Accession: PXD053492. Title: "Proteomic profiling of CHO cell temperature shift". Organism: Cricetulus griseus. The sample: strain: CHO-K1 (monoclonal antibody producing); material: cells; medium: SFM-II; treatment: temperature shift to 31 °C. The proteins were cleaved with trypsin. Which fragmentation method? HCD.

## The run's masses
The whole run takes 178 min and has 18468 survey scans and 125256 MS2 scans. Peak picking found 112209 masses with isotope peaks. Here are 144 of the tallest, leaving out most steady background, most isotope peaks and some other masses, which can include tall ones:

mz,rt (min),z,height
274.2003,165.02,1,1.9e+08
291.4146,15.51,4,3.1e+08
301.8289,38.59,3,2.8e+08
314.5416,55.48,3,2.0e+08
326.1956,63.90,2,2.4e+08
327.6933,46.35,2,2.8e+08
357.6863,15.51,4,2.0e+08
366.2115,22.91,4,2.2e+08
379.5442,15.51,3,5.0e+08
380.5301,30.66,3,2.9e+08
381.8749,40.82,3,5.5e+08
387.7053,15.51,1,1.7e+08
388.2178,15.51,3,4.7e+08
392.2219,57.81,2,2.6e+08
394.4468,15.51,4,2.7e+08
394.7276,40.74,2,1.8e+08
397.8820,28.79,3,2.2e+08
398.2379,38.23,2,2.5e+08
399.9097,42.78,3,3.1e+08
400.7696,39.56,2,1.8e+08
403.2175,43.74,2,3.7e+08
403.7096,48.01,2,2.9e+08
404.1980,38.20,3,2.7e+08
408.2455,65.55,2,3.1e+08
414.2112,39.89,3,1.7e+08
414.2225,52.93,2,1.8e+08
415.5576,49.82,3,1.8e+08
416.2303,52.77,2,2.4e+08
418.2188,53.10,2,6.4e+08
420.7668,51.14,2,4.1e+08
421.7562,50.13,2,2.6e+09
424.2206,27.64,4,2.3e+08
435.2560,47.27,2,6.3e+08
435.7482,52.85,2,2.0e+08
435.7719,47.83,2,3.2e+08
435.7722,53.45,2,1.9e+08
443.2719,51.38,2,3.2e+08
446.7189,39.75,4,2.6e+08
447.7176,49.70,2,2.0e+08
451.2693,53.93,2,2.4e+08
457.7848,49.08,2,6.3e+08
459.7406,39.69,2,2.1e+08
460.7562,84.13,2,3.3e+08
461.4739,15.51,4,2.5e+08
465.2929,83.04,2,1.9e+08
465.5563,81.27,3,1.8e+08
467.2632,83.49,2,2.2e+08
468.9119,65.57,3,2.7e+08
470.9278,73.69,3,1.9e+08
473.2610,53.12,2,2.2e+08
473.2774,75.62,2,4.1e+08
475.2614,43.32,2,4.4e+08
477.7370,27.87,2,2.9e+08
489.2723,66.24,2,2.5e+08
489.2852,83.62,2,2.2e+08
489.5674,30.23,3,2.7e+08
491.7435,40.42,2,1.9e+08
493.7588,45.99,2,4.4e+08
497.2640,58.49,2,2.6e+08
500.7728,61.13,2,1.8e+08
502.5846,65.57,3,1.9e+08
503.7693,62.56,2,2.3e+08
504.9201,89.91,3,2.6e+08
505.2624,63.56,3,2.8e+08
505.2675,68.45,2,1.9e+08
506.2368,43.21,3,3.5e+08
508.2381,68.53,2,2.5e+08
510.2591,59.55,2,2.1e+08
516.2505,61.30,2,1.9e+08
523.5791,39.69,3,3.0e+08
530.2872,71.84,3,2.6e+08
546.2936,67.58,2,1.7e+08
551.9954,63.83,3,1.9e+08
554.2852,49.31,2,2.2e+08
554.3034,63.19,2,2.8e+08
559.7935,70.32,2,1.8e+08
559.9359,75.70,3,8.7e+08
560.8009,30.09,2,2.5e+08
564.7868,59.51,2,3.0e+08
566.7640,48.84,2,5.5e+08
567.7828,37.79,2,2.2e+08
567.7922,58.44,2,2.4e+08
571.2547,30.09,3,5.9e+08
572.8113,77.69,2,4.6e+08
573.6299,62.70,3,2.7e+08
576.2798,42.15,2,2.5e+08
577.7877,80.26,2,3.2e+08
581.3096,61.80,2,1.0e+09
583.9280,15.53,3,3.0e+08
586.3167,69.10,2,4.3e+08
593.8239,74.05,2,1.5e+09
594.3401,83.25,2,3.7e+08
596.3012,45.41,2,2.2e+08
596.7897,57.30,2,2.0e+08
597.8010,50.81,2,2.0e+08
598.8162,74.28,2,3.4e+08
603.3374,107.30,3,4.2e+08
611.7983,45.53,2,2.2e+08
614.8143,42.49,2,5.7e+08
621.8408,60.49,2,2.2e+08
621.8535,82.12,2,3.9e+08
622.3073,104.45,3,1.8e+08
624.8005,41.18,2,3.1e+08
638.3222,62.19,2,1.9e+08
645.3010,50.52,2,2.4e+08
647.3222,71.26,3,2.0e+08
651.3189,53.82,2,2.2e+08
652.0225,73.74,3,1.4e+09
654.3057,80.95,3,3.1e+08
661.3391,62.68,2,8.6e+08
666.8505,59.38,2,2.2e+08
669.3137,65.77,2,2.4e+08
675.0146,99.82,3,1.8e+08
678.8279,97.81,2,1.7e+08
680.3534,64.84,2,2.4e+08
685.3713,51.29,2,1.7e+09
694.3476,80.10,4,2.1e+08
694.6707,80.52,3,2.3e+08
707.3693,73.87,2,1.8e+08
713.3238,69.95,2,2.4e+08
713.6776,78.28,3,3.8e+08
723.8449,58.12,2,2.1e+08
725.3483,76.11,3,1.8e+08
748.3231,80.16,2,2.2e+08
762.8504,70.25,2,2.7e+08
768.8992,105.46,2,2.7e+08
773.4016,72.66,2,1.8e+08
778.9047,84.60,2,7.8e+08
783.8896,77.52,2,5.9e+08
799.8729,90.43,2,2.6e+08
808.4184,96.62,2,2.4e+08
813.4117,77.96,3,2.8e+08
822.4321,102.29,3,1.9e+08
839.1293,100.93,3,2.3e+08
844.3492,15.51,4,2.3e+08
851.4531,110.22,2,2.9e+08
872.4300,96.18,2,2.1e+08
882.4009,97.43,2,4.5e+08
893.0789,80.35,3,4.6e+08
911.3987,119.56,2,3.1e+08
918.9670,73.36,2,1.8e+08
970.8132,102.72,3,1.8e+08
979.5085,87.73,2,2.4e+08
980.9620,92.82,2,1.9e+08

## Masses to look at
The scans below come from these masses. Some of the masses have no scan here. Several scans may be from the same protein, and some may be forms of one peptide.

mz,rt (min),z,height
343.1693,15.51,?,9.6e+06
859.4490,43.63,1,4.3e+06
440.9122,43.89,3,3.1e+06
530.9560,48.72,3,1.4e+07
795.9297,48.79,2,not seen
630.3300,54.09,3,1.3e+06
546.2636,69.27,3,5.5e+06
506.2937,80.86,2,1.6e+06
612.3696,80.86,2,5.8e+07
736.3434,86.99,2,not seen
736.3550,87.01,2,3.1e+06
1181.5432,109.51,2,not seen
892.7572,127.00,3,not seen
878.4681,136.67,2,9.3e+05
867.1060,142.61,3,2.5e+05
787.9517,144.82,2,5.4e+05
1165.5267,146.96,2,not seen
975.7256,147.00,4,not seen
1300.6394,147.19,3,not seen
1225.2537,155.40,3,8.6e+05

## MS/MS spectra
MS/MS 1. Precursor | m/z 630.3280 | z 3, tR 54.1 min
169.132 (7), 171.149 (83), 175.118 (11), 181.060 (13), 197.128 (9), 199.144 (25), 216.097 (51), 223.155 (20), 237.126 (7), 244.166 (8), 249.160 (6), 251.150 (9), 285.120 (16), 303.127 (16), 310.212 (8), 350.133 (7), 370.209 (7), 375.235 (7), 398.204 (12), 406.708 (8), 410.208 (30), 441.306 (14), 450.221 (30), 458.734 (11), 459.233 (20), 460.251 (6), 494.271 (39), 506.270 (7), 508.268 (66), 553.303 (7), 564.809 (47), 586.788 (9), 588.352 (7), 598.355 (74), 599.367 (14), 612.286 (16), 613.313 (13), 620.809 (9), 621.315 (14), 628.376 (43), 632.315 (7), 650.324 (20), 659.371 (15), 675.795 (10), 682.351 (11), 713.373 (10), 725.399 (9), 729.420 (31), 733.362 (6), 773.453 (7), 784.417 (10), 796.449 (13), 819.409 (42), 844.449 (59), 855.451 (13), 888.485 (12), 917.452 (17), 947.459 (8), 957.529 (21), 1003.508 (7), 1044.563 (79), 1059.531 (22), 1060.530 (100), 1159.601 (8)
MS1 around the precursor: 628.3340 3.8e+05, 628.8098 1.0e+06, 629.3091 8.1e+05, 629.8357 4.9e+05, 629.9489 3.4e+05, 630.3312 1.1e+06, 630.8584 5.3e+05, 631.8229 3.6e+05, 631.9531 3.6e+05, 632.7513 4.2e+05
Proposed peptides:
- HVTPASGPTSVAADPPSIGK: 90%
Source protein: Serine/Arginine-related protein 53 isoform X2 (Rsrc1, A0A8C2LIG2)
Ions assigned: 598.355 [y6], 650.324 [b7], 917.452 [b10-H2O], 855.451 [y9], 784.417 [y8], 713.373 [y7], 506.270 [b5], 632.315 [b7-H2O]

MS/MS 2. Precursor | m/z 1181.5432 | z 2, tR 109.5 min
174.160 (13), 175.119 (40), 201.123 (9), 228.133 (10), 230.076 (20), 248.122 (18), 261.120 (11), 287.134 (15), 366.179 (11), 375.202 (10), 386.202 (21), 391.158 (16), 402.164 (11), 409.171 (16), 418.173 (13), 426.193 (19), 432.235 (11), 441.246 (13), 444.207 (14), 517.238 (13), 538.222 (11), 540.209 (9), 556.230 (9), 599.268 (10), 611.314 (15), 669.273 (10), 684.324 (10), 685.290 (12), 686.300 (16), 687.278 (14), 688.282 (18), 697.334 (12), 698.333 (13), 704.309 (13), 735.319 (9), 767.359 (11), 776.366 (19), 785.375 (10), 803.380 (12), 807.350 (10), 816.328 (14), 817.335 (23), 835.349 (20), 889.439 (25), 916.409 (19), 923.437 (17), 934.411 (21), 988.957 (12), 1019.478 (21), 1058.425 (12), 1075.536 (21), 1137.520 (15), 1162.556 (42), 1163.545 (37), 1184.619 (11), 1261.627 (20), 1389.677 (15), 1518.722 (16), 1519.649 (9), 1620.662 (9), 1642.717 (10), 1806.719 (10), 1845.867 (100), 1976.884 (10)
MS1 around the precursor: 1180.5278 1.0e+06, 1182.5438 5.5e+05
Proposed peptides:
- VTGQMPTEEQVSWLSQEWAR: 90%
Source protein: Citrate synthase (Cs, A0A9J7F5P3)
Ions assigned: 1845.867 [y15], 1162.556 [y9], 175.119 [y1], 889.439 [y7], 1075.536 [y8], 386.202 [b4], 1261.627 [y10], 776.366 [y6], 923.437 [y15 2+], 1518.722 [y12], 287.134 [internal-TGQ], 1389.677 [y11], 444.207 [internal-EQVS], 418.173 [internal-TGQM], 517.238 [b5], 988.957 [y16 2+], 697.334 [b7-H2O], 432.235 [y3], 1976.884 [y16], 201.123 [b2]

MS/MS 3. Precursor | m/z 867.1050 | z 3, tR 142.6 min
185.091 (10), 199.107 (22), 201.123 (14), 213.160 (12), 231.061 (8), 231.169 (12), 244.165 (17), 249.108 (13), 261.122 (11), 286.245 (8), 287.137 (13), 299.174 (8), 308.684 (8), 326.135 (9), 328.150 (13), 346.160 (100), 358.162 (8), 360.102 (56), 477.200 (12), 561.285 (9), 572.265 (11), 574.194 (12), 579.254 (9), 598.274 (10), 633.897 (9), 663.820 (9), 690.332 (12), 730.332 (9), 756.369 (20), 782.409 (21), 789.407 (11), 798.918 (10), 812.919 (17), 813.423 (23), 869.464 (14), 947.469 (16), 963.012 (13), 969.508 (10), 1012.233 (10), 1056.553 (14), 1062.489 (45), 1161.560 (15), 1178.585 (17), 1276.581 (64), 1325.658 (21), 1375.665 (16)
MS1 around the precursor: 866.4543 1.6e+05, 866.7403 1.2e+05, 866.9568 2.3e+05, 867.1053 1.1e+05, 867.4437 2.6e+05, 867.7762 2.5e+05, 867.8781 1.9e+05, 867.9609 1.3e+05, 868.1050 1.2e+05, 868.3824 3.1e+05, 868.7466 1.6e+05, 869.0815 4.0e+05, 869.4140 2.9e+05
Proposed peptides:
- AKGGEEPLPEGLFWLLVTGQMPTE: 90%
Source protein: Citrate synthase (Cs, A0A9J7F5P3)
Ions assigned: 346.160 [y3], 813.423 [b15 2+ iso1], 782.409 [b8], 1325.658 [b13], 756.369 [b14 2+], 1178.585 [b12], 812.919 [b15 2+], 1161.560 [b12-NH3], 869.464 [b16 2+], 328.150 [y3-H2O], 249.108 [y2], 477.200 [y4], 572.265 [b6], 969.508 [b18 2+]

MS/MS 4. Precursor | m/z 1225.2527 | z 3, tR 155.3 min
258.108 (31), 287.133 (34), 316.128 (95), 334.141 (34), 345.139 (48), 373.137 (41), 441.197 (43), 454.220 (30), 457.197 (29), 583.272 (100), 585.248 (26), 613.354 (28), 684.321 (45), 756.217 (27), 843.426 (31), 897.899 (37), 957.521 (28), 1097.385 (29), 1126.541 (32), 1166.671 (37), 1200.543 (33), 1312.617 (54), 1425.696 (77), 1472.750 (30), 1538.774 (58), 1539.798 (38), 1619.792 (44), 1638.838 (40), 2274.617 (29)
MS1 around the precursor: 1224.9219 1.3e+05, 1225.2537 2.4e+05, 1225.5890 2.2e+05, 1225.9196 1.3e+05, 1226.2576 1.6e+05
Proposed peptides: no peptide assigned

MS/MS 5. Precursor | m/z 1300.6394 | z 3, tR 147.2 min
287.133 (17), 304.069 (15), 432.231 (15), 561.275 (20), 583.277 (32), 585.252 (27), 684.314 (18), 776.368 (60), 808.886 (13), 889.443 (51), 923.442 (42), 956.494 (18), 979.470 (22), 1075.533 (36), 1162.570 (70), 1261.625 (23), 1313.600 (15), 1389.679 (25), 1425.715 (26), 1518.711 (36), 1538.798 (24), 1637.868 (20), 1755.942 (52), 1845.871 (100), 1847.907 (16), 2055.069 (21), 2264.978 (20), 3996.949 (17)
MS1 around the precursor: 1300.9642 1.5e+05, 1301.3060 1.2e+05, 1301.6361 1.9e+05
Relative to scan 2, the neutral mass is about 1537.82 Da heavier. Recurring here: scan 2's y7, y8, y9, y10, y11, y12, y15 and y15 2+.
Proposed peptides:
- GGEEPLPEGLFWLLVTGQMPTEEQVSWLSQEWAR: 90%
Source protein: Citrate synthase (Cs, A0A9J7F5P3)
Ions assigned: 1845.871 [y15], 1162.570 [y9], 776.368 [y6], 889.443 [y7], 923.442 [y15 2+], 1075.533 [y8], 1518.711 [y12], 583.277 [b6], 585.252 [internal-PTEEQ], 1425.715 [b13], 1389.679 [y11], 1538.798 [b14], 1261.625 [y10], 979.470 [b10], 1637.868 [b15], 561.275 [y4], 684.314 [internal-PTEEQV], 287.133 [internal-TGQ], 432.231 [y3]

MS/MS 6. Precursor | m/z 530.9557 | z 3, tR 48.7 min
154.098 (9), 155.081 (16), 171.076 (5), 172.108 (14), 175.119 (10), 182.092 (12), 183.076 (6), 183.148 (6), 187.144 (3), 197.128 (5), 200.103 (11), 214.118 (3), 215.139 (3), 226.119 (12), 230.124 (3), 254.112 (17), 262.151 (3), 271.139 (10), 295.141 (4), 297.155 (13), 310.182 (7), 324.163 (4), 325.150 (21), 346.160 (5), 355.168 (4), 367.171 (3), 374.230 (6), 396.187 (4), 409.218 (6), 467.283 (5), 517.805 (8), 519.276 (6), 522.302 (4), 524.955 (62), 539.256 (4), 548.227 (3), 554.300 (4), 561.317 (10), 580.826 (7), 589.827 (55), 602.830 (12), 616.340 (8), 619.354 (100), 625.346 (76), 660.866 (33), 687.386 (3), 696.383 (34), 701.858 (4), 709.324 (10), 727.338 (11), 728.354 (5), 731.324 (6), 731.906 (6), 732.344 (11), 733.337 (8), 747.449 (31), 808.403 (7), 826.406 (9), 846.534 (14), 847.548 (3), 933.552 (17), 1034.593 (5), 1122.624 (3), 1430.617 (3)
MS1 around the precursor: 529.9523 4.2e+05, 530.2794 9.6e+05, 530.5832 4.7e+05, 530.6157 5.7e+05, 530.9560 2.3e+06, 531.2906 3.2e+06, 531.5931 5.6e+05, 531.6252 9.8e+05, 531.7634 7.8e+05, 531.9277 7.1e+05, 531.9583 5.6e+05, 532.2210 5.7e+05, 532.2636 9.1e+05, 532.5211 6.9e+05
Proposed peptides:
- QAAAAGSTSVKPIFSR: 99%
Source protein: NADH dehydrogenase [ubiquinone] 1 alpha subcomplex subunit 6 (Ndufa6, G3I0F4)
Ions assigned: 619.354 [y5], 625.346 [y12 2+], 524.955 [parent-H2O 3+], 589.827 [y11 2+], 696.383 [y14 2+], 660.866 [y13 2+], 747.449 [y6], 325.150 [b4-NH3], 254.112 [b3-NH3], 933.552 [y8], 172.108 [a2], 182.092 [b2-H2O], 727.338 [b9-H2O], 200.103 [b2], 175.119 [y1], 271.139 [b3], 561.317 [y10 2+], 826.406 [b10-H2O], 517.805 [y9 2+], 616.340 [y12-H2O 2+], 580.826 [y11-H2O 2+], 310.182 [y5 2+], 409.218 [y3], 183.076 [b2-NH3], 374.230 [y6 2+], 731.906 [y15 2+], 467.283 [y8 2+], 1034.593 [y9], 324.163 [b4-H2O], 396.187 [b5-NH3], 522.302 [y4], 539.256 [b7-H2O], 687.386 [y14-H2O 2+], 262.151 [y2], 214.118 [internal-AAA]

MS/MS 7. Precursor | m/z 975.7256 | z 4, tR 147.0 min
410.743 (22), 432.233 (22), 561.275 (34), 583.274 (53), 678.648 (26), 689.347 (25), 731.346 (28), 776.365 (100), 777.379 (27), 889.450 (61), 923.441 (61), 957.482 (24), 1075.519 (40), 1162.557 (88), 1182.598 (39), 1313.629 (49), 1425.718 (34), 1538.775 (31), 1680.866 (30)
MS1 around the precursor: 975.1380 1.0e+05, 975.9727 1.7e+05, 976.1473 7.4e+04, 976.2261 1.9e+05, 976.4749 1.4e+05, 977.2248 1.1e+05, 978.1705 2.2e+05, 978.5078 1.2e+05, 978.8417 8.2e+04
The same neutral mass as scan 5, at another charge and at about the same time. Recurring here: scan 5's b14, y3, y4, y6, y7, y8, y9 and y15 2+.
Proposed peptides:
- GGEEPLPEGLFWLLVTGQMPTEEQVSWLSQEWAR: 90%
Source protein: Citrate synthase (Cs, A0A9J7F5P3)
Ions assigned: 776.365 [y6], 1162.557 [y9], 889.450 [y7], 923.441 [y15 2+], 583.274 [b6], 1075.519 [y8], 1425.718 [b13], 561.275 [y4], 1538.775 [b14], 689.347 [y5], 432.233 [y3]

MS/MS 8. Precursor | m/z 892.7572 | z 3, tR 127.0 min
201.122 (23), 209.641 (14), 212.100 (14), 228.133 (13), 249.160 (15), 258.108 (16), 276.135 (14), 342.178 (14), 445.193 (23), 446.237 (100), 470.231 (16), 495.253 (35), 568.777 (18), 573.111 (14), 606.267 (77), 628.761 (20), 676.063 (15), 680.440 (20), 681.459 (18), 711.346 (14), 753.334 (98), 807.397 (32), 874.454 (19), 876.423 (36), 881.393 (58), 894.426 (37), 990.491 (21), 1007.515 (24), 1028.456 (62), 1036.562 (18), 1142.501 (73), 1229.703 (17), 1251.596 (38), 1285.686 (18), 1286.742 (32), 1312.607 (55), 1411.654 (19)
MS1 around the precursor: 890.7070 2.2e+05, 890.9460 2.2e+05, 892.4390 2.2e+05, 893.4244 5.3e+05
Proposed peptides:
- NPSGSGPPLSIEDLGLNFQFC(cam)PSSR: 98%
Source protein: E3 ubiquitin-protein ligase (A0A8C2N3Y1)
Ions assigned: 446.237 [y4], 753.334 [y6], 606.267 [y5], 1142.501 [y9], 1028.456 [y8], 881.393 [y7], 1312.607 [y11], 1251.596 [b13], 894.426 [b10], 876.423 [b10-H2O], 807.397 [b9], 1007.515 [b11], 201.122 [internal-LS], 445.193 [internal-SIED], 990.491 [b11-NH3], 276.135 [internal-FQ], 212.100 [b2], 228.133 [internal-LN]

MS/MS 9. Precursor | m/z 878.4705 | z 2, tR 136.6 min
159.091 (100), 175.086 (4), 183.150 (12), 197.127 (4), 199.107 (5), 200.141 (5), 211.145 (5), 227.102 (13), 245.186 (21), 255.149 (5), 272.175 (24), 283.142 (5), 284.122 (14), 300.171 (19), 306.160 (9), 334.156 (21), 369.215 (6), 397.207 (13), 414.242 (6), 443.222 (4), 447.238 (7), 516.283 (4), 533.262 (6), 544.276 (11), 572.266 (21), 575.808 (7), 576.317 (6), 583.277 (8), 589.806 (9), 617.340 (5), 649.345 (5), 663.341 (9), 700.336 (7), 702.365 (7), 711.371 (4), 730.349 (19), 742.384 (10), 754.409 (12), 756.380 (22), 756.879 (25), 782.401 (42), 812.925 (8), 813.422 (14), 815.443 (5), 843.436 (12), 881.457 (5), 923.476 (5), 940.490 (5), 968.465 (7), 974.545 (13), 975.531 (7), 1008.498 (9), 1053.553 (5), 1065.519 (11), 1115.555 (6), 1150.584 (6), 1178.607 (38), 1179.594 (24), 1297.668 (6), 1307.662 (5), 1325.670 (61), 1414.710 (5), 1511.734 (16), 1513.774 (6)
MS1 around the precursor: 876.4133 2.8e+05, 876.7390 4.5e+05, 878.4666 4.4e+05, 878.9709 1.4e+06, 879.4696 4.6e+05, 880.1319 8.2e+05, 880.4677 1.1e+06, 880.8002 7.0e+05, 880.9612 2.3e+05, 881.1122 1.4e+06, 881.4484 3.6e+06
Compared with scan 3, this peptide measures about 843.37 Da lighter. Shared peaks include scan 3's b6, b8, b12, b13, b14 2+ and b15 2+.
Proposed peptides:
- AKGGEEPLPEGLFWLL: 99%
Source protein: Citrate synthase (Cs, A0A9J7F5P3)
Ions assigned: 159.091 [immonium W], 1325.670 [b13], 782.401 [b8], 1178.607 [b12], 756.879 [b14 2+ iso1], 272.175 [internal-WL-CO], 756.380 [b14 2+], 334.156 [internal-FW], 245.186 [y2], 572.266 [b6], 300.171 [internal-WL], 1511.734 [b14], 813.422 [b15 2+ iso1], 284.122 [internal-PEG], 227.102 [internal-EP], 397.207 [internal-LPEG], 754.409 [a8], 183.150 [internal-PL-CO], 544.276 [internal-PEGLF], 1065.519 [b11], 306.160 [internal-FW-CO], 663.341 [b13 2+], 1008.498 [b10], 589.806 [b12 2+], 812.925 [b15 2+], 447.238 [internal-LFW], 1297.668 [a13], 533.262 [b11 2+], 211.145 [internal-PL], 200.141 [b2], 1307.662 [b13-H2O], 199.107 [internal-EP-CO], 443.222 [b5]

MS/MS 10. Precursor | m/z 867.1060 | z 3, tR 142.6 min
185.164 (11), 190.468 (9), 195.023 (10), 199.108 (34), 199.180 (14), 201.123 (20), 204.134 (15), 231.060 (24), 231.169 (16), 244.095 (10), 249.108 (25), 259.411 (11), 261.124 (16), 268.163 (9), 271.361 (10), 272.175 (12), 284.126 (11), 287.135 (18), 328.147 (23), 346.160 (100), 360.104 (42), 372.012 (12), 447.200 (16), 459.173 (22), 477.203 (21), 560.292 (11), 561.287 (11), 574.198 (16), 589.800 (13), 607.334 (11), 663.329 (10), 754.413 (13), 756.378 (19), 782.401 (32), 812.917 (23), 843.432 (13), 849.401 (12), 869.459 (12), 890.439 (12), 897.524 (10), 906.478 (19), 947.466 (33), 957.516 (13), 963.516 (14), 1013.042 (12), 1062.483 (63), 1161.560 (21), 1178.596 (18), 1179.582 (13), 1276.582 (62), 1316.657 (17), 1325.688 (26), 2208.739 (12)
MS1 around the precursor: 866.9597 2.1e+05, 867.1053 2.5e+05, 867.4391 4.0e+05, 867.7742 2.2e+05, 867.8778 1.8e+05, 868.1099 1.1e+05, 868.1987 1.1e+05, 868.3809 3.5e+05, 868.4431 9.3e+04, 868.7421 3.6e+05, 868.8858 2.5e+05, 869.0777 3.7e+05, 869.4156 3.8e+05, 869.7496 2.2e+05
The same precursor as scan 3 and at about the same time. The peaks in common include scan 3's b8, b12, b14 2+, b15 2+, b16 2+, y2, y3 and y4.
Proposed peptides:
- AKGGEEPLPEGLFWLLVTGQMPTE: 90%
Source protein: Citrate synthase (Cs, A0A9J7F5P3)
Ions assigned: 346.160 [y3], 782.401 [b8], 1325.688 [b13], 249.108 [y2], 812.917 [b15 2+], 328.147 [y3-H2O], 477.203 [y4], 1161.560 [b12-NH3], 756.378 [b14 2+], 1178.596 [b12], 287.135 [internal-TGQ], 843.432 [y23 3+], 589.800 [b12 2+], 869.459 [b16 2+], 663.329 [b13 2+]

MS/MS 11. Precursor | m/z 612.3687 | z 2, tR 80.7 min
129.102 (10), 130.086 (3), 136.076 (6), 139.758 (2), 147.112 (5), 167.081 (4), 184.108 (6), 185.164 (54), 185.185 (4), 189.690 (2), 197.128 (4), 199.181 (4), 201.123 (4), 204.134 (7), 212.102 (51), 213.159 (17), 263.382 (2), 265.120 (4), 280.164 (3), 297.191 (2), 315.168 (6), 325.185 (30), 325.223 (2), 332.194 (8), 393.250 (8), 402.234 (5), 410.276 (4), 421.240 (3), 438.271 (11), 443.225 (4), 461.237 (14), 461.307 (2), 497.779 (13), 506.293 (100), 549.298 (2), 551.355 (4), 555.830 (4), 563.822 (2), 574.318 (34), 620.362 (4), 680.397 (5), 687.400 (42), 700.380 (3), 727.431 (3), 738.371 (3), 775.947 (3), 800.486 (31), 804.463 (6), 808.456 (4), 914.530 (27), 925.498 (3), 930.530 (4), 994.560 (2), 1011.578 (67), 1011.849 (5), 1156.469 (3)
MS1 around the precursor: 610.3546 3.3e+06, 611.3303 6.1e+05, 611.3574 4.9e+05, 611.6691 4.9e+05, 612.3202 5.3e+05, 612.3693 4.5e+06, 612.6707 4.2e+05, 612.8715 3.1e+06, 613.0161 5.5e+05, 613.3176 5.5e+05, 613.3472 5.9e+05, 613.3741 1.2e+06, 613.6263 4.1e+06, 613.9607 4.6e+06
Proposed peptides:
- IVPNILLEQGK: 99%
Source protein: Citrate synthase (Cs, A0A9J7F5P3)
Ions assigned: 506.293 [y9 2+], 1011.578 [y9], 185.164 [a2], 212.102 [internal-PN], 687.400 [y6], 574.318 [y5], 800.486 [y7], 325.185 [internal-PNI], 914.530 [y8], 213.159 [b2], 461.237 [y4], 497.779 [y9-NH3 2+], 438.271 [internal-PNIL], 129.102 [y1-H2O], 332.194 [y3], 204.134 [y2], 184.108 [internal-PN-CO], 315.168 [y3-NH3], 147.112 [y1], 680.397 [internal-PNILLE], 551.355 [internal-PNILL], 555.830 [y10 2+], 443.225 [y4-H2O], 197.128 [internal-VP], 130.086 [y1-NH3], 994.560 [y9-NH3]

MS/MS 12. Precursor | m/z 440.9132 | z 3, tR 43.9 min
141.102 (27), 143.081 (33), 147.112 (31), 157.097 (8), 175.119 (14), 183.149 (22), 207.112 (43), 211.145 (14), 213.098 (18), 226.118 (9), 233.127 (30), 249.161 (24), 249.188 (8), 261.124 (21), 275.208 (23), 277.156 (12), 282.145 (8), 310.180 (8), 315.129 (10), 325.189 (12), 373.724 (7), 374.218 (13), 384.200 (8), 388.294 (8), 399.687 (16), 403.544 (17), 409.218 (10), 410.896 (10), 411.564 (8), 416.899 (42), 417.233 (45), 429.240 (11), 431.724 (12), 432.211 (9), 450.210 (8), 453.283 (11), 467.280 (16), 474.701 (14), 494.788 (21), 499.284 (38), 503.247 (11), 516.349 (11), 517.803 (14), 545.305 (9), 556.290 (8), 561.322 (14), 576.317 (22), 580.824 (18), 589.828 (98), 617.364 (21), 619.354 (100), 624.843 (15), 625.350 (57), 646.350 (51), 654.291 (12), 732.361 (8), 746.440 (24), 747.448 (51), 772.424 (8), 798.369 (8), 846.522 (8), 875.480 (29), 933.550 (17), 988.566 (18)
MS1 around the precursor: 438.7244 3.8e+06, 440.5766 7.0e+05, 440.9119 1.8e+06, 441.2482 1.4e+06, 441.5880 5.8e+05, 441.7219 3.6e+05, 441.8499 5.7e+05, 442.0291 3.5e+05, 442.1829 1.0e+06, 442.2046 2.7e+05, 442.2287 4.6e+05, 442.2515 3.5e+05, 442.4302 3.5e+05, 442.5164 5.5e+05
Against scan 6, the neutral mass is about 270.13 Da lighter. The peaks in common include scan 6's y5 2+, y6, y8, y8 2+, y9 2+, y10 2+, y11 2+ and y12 2+.
Proposed peptides:
- AAGSTSVKPIFSR: 99%
Source protein: NADH dehydrogenase [ubiquinone] 1 alpha subcomplex subunit 6 (Ndufa6, G3I0F4)
Ions assigned: 619.354 [y5], 589.828 [y11 2+], 625.350 [y12 2+], 747.448 [y6], 417.233 [y12 3+], 143.081 [b2], 580.824 [y11-H2O 2+], 933.550 [y8], 467.280 [y8 2+], 561.322 [y10 2+], 175.119 [y1], 517.803 [y9 2+], 409.218 [y3], 846.522 [y7], 310.180 [y5 2+]

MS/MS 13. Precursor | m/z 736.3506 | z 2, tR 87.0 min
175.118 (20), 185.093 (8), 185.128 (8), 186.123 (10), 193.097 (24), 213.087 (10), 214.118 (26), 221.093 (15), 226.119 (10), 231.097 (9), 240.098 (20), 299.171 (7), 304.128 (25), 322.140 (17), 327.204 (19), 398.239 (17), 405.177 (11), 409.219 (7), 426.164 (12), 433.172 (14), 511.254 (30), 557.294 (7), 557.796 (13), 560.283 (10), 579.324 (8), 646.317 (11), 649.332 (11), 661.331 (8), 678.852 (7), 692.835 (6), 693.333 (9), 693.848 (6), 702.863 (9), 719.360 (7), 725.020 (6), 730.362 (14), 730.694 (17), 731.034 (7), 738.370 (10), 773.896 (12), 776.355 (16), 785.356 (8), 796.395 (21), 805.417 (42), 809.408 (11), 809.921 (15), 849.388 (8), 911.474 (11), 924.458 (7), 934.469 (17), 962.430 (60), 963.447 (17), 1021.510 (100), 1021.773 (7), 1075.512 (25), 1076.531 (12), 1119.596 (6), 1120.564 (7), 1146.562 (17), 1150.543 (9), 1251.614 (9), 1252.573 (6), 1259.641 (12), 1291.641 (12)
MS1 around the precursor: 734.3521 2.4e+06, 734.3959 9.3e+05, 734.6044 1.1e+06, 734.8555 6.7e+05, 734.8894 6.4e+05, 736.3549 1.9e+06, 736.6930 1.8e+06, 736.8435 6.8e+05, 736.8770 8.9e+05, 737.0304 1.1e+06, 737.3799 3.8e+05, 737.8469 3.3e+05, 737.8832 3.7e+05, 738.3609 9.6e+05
Proposed peptides:
- GYTEPQFTELMR: 99%
Source protein: Citrate synthase (Cs, A0A9J7F5P3)
Ions assigned: 1021.510 [y8], 511.254 [y8 2+], 304.128 [b3-H2O], 193.097 [a2], 796.395 [y6], 175.118 [y1], 322.140 [b3], 221.093 [b2], 433.172 [b4-H2O], 649.332 [y5], 1251.614 [y10], 1150.543 [y9], 924.458 [y7]

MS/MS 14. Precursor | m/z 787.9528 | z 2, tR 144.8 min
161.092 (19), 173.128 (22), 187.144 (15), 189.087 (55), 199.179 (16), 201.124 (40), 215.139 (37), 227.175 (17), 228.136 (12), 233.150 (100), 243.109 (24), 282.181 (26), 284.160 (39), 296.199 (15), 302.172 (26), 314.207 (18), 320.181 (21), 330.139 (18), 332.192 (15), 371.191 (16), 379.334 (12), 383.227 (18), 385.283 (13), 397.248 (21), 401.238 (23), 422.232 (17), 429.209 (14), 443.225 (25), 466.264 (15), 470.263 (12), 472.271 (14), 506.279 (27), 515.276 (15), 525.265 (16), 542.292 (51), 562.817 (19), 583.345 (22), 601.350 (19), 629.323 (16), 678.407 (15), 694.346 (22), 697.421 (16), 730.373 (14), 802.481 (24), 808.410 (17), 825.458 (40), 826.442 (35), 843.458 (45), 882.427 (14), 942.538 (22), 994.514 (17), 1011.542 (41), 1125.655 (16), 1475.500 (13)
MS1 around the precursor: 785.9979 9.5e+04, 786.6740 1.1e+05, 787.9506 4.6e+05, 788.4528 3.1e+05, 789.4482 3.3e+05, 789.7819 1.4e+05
Proposed peptides:
- LSNQVSTIVSLLSTL: 99%
Source protein: E3 ubiquitin-protein ligase (A0A8C2N3Y1)
Ions assigned: 233.150 [y2], 189.087 [internal-ST], 542.292 [b5], 843.458 [b8], 1011.542 [b10-H2O], 201.124 [b2], 215.139 [y2-H2O], 302.172 [y3-H2O], 443.225 [b4], 243.109 [internal-NQ], 401.238 [internal-VSTI], 173.128 [a2], 320.181 [y3], 161.092 [internal-ST-CO], 330.139 [internal-SNQ], 314.207 [internal-TIV], 227.175 [internal-LL], 199.179 [internal-LL-CO], 629.323 [b6], 525.265 [b5-NH3], 296.199 [internal-TIV-H2O], 730.373 [b7], 429.209 [internal-SNQV], 228.136 [internal-QV]

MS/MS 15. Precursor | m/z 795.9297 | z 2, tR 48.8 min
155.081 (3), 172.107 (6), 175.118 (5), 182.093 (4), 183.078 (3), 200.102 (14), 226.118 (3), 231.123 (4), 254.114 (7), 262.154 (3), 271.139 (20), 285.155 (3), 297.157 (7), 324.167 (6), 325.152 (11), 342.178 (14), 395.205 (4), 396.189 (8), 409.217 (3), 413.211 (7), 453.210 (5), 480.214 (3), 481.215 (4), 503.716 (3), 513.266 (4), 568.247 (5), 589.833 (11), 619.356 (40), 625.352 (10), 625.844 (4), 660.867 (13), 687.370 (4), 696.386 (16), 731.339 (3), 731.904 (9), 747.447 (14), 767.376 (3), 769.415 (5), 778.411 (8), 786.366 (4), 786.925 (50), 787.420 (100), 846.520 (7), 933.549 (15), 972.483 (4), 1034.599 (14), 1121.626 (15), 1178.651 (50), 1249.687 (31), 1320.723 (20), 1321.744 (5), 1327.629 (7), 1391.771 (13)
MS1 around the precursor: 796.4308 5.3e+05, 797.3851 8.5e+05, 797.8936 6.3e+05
Same neutral mass as scan 6, at another charge and at about the same time. The peaks in common include that scan's y6, y8, y9, y11 2+, y12 2+, y13 2+, y14 2+ and y15 2+.
Proposed peptides:
- QAAAAGSTSVKPIFSR: 99%
Source protein: NADH dehydrogenase [ubiquinone] 1 alpha subcomplex subunit 6 (Ndufa6, G3I0F4)
Ions assigned: 787.420 [parent-NH3 2+], 786.925 [parent-H2O 2+], 1178.651 [y11], 619.356 [y5], 1249.687 [y12], 271.139 [b3], 1320.723 [y13], 696.386 [y14 2+], 933.549 [y8], 1121.626 [y10], 200.102 [b2], 342.178 [b4], 1034.599 [y9], 747.447 [y6], 1391.771 [y14], 660.867 [y13 2+], 325.152 [b4-NH3], 589.833 [y11 2+], 625.352 [y12 2+], 731.904 [y15 2+], 396.189 [b5-NH3], 254.114 [b3-NH3], 413.211 [b5], 846.520 [y7], 172.107 [a2], 324.167 [b4-H2O], 175.118 [y1], 453.210 [b6-NH3], 395.205 [b5-H2O], 182.093 [b2-H2O], 687.370 [y14-H2O 2+], 183.078 [b2-NH3], 285.155 [internal-AAAA], 409.217 [y3], 262.154 [y2]

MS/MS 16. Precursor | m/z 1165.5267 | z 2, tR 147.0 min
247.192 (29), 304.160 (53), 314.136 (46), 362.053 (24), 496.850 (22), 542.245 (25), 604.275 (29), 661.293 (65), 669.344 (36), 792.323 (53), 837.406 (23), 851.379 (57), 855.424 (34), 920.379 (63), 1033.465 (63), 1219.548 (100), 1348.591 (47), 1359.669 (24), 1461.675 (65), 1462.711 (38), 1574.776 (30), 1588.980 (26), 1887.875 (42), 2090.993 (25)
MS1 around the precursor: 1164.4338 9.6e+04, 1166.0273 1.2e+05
Proposed peptides:
- (ac)-ADVDPDTLLEWLQMGQGDER: 99%
Source protein: E3 ubiquitin-protein ligase (A0A8C2N3Y1)
Ions assigned: 1219.548 [y10], 661.293 [y6], 1461.675 [y12], 1033.465 [y9], 920.379 [y8], 851.379 [b8-H2O], 304.160 [y2], 792.323 [y7], 1348.591 [y11], 314.136 [internal-PDT], 1887.875 [y16], 669.344 [internal-PDTLLE], 1574.776 [y13], 604.275 [y5]

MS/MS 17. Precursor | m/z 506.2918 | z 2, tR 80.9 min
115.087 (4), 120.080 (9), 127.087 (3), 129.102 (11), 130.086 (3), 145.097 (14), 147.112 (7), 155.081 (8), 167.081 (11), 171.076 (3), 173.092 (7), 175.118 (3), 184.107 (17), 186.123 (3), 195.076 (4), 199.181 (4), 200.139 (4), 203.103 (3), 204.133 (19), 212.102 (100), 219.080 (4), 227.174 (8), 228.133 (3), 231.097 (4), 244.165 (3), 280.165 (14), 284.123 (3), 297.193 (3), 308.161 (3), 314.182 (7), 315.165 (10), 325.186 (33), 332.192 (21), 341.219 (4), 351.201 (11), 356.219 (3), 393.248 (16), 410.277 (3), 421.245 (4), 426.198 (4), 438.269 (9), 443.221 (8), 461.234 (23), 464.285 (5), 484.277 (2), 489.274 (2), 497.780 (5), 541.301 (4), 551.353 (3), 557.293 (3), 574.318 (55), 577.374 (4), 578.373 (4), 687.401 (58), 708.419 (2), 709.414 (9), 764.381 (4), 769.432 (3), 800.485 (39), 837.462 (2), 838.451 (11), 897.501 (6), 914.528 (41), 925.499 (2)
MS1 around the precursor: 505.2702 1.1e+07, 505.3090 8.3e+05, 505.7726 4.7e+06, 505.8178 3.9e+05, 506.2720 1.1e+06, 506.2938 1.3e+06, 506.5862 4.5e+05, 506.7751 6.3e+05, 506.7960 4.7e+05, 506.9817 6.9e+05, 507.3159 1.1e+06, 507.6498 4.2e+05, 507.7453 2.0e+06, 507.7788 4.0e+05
Against scan 11, this peptide measures about 212.15 Da lighter. The two peak together, so the shorter may have broken off the longer in the ion source. Recurring here: that scan's y1, y2, y3, y4, y5, y6, y7 and y8.
Proposed peptides:
- PNILLEQGK: 99%
Source protein: Citrate synthase (Cs, A0A9J7F5P3)
Ions assigned: 212.102 [b2], 687.401 [y6], 574.318 [y5], 914.528 [y8], 800.485 [y7], 325.186 [b3], 461.234 [y4], 332.192 [y3], 204.133 [y2], 184.107 [a2], 129.102 [y1-H2O], 315.165 [y3-NH3], 438.269 [b4], 227.174 [internal-IL], 443.221 [y4-H2O], 314.182 [y3-H2O], 147.112 [y1], 897.501 [y8-NH3], 497.780 [parent-NH3 2+], 421.245 [b4-NH3], 200.139 [internal-NI-CO], 199.181 [internal-IL-CO], 341.219 [internal-NIL], 195.076 [b2-NH3], 186.123 [y2-H2O], 297.193 [a3], 551.353 [b5], 228.133 [internal-NI], 308.161 [b3-NH3], 410.277 [a4], 130.086 [y1-NH3], 356.219 [internal-LLE], 557.293 [y5-NH3], 484.277 [internal-LLEQ]

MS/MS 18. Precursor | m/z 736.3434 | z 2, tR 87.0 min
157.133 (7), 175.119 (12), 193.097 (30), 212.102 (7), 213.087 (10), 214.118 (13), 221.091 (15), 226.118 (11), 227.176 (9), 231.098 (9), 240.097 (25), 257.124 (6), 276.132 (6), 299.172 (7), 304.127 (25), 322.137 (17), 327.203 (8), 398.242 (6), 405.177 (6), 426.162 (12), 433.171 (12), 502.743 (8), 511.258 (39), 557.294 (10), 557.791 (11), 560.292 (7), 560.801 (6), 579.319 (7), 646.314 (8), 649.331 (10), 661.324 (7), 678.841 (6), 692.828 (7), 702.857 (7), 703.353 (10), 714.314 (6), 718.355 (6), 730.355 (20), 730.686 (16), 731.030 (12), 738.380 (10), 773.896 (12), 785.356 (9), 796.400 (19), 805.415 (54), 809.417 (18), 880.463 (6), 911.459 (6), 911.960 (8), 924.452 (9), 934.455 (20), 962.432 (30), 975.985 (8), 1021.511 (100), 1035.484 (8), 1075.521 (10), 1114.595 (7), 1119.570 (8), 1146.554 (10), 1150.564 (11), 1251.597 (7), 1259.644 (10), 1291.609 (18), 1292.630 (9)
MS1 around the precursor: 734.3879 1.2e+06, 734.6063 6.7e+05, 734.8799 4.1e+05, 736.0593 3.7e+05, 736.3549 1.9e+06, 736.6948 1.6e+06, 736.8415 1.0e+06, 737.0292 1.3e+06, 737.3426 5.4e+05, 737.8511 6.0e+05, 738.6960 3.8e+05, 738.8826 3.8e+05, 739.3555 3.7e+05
The same precursor as scan 13 and at about the same time. Recurring here: that scan's y1, y5, y6, y7, y8, y8 2+, y9 and y10.
Proposed peptides:
- GYTEPQFTELMR: 99%
Source protein: Citrate synthase (Cs, A0A9J7F5P3)
Ions assigned: 1021.511 [y8], 511.258 [y8 2+], 193.097 [a2], 304.127 [b3-H2O], 796.400 [y6], 322.137 [b3], 221.091 [b2], 433.171 [b4-H2O], 175.119 [y1], 1150.564 [y9], 649.331 [y5], 924.452 [y7], 502.743 [y8-NH3 2+], 1251.597 [y10]

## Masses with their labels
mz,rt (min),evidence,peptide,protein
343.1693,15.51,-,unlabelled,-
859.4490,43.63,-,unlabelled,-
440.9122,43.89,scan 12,AAGSTSVKPIFSR,Ndufa6
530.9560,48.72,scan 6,QAAAAGSTSVKPIFSR,Ndufa6
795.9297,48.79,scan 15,QAAAAGSTSVKPIFSR,Ndufa6
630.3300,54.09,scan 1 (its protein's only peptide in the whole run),HVTPASGPTSVAADPPSIGK,Rsrc1 (rests on one peptide)
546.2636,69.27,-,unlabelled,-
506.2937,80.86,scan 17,PNILLEQGK,Citrate synthase (A0A9J7F5P3)
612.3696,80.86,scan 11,IVPNILLEQGK,Citrate synthase (A0A9J7F5P3)
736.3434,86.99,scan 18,GYTEPQFTELMR,Citrate synthase (A0A9J7F5P3)
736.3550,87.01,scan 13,GYTEPQFTELMR,Citrate synthase (A0A9J7F5P3)
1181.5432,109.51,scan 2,VTGQMPTEEQVSWLSQEWAR,Citrate synthase (A0A9J7F5P3)
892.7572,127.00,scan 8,NPSGSGPPLSIEDLGLNFQFC(cam)PSSR,E3 ubiquitin-protein ligase (A0A8C2N3Y1)
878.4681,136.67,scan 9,AKGGEEPLPEGLFWLL,Citrate synthase (A0A9J7F5P3)
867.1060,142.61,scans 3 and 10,AKGGEEPLPEGLFWLLVTGQMPTE,Citrate synthase (A0A9J7F5P3)
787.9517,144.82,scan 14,LSNQVSTIVSLLSTL,E3 ubiquitin-protein ligase (A0A8C2N3Y1)
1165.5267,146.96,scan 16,(ac)-ADVDPDTLLEWLQMGQGDER,E3 ubiquitin-protein ligase (A0A8C2N3Y1)
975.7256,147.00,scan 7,GGEEPLPEGLFWLLVTGQMPTEEQVSWLSQEWAR,Citrate synthase (A0A9J7F5P3)
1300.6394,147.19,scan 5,GGEEPLPEGLFWLLVTGQMPTEEQVSWLSQEWAR,Citrate synthase (A0A9J7F5P3)
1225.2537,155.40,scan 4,unlabelled,-

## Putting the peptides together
- Scans 2, 3, 5, 7, 9, 10, 11, 13, 17 and 18: 7 peptides of Citrate synthase (Cs, A0A9J7F5P3). These scans cover residues 108-143, 245-256 and 383-393 of its 466 residues.
- Scans 6, 12 and 15: 2 peptides of NADH dehydrogenase [ubiquinone] 1 alpha subcomplex subunit 6 (Ndufa6, G3I0F4). These scans cover residues 8-23 of its 128 residues.
- Scans 8, 14 and 16: 3 peptides of E3 ubiquitin-protein ligase (A0A8C2N3Y1). These scans cover residues 2-21, 272-286 and 2398-2422 of its 2613 residues.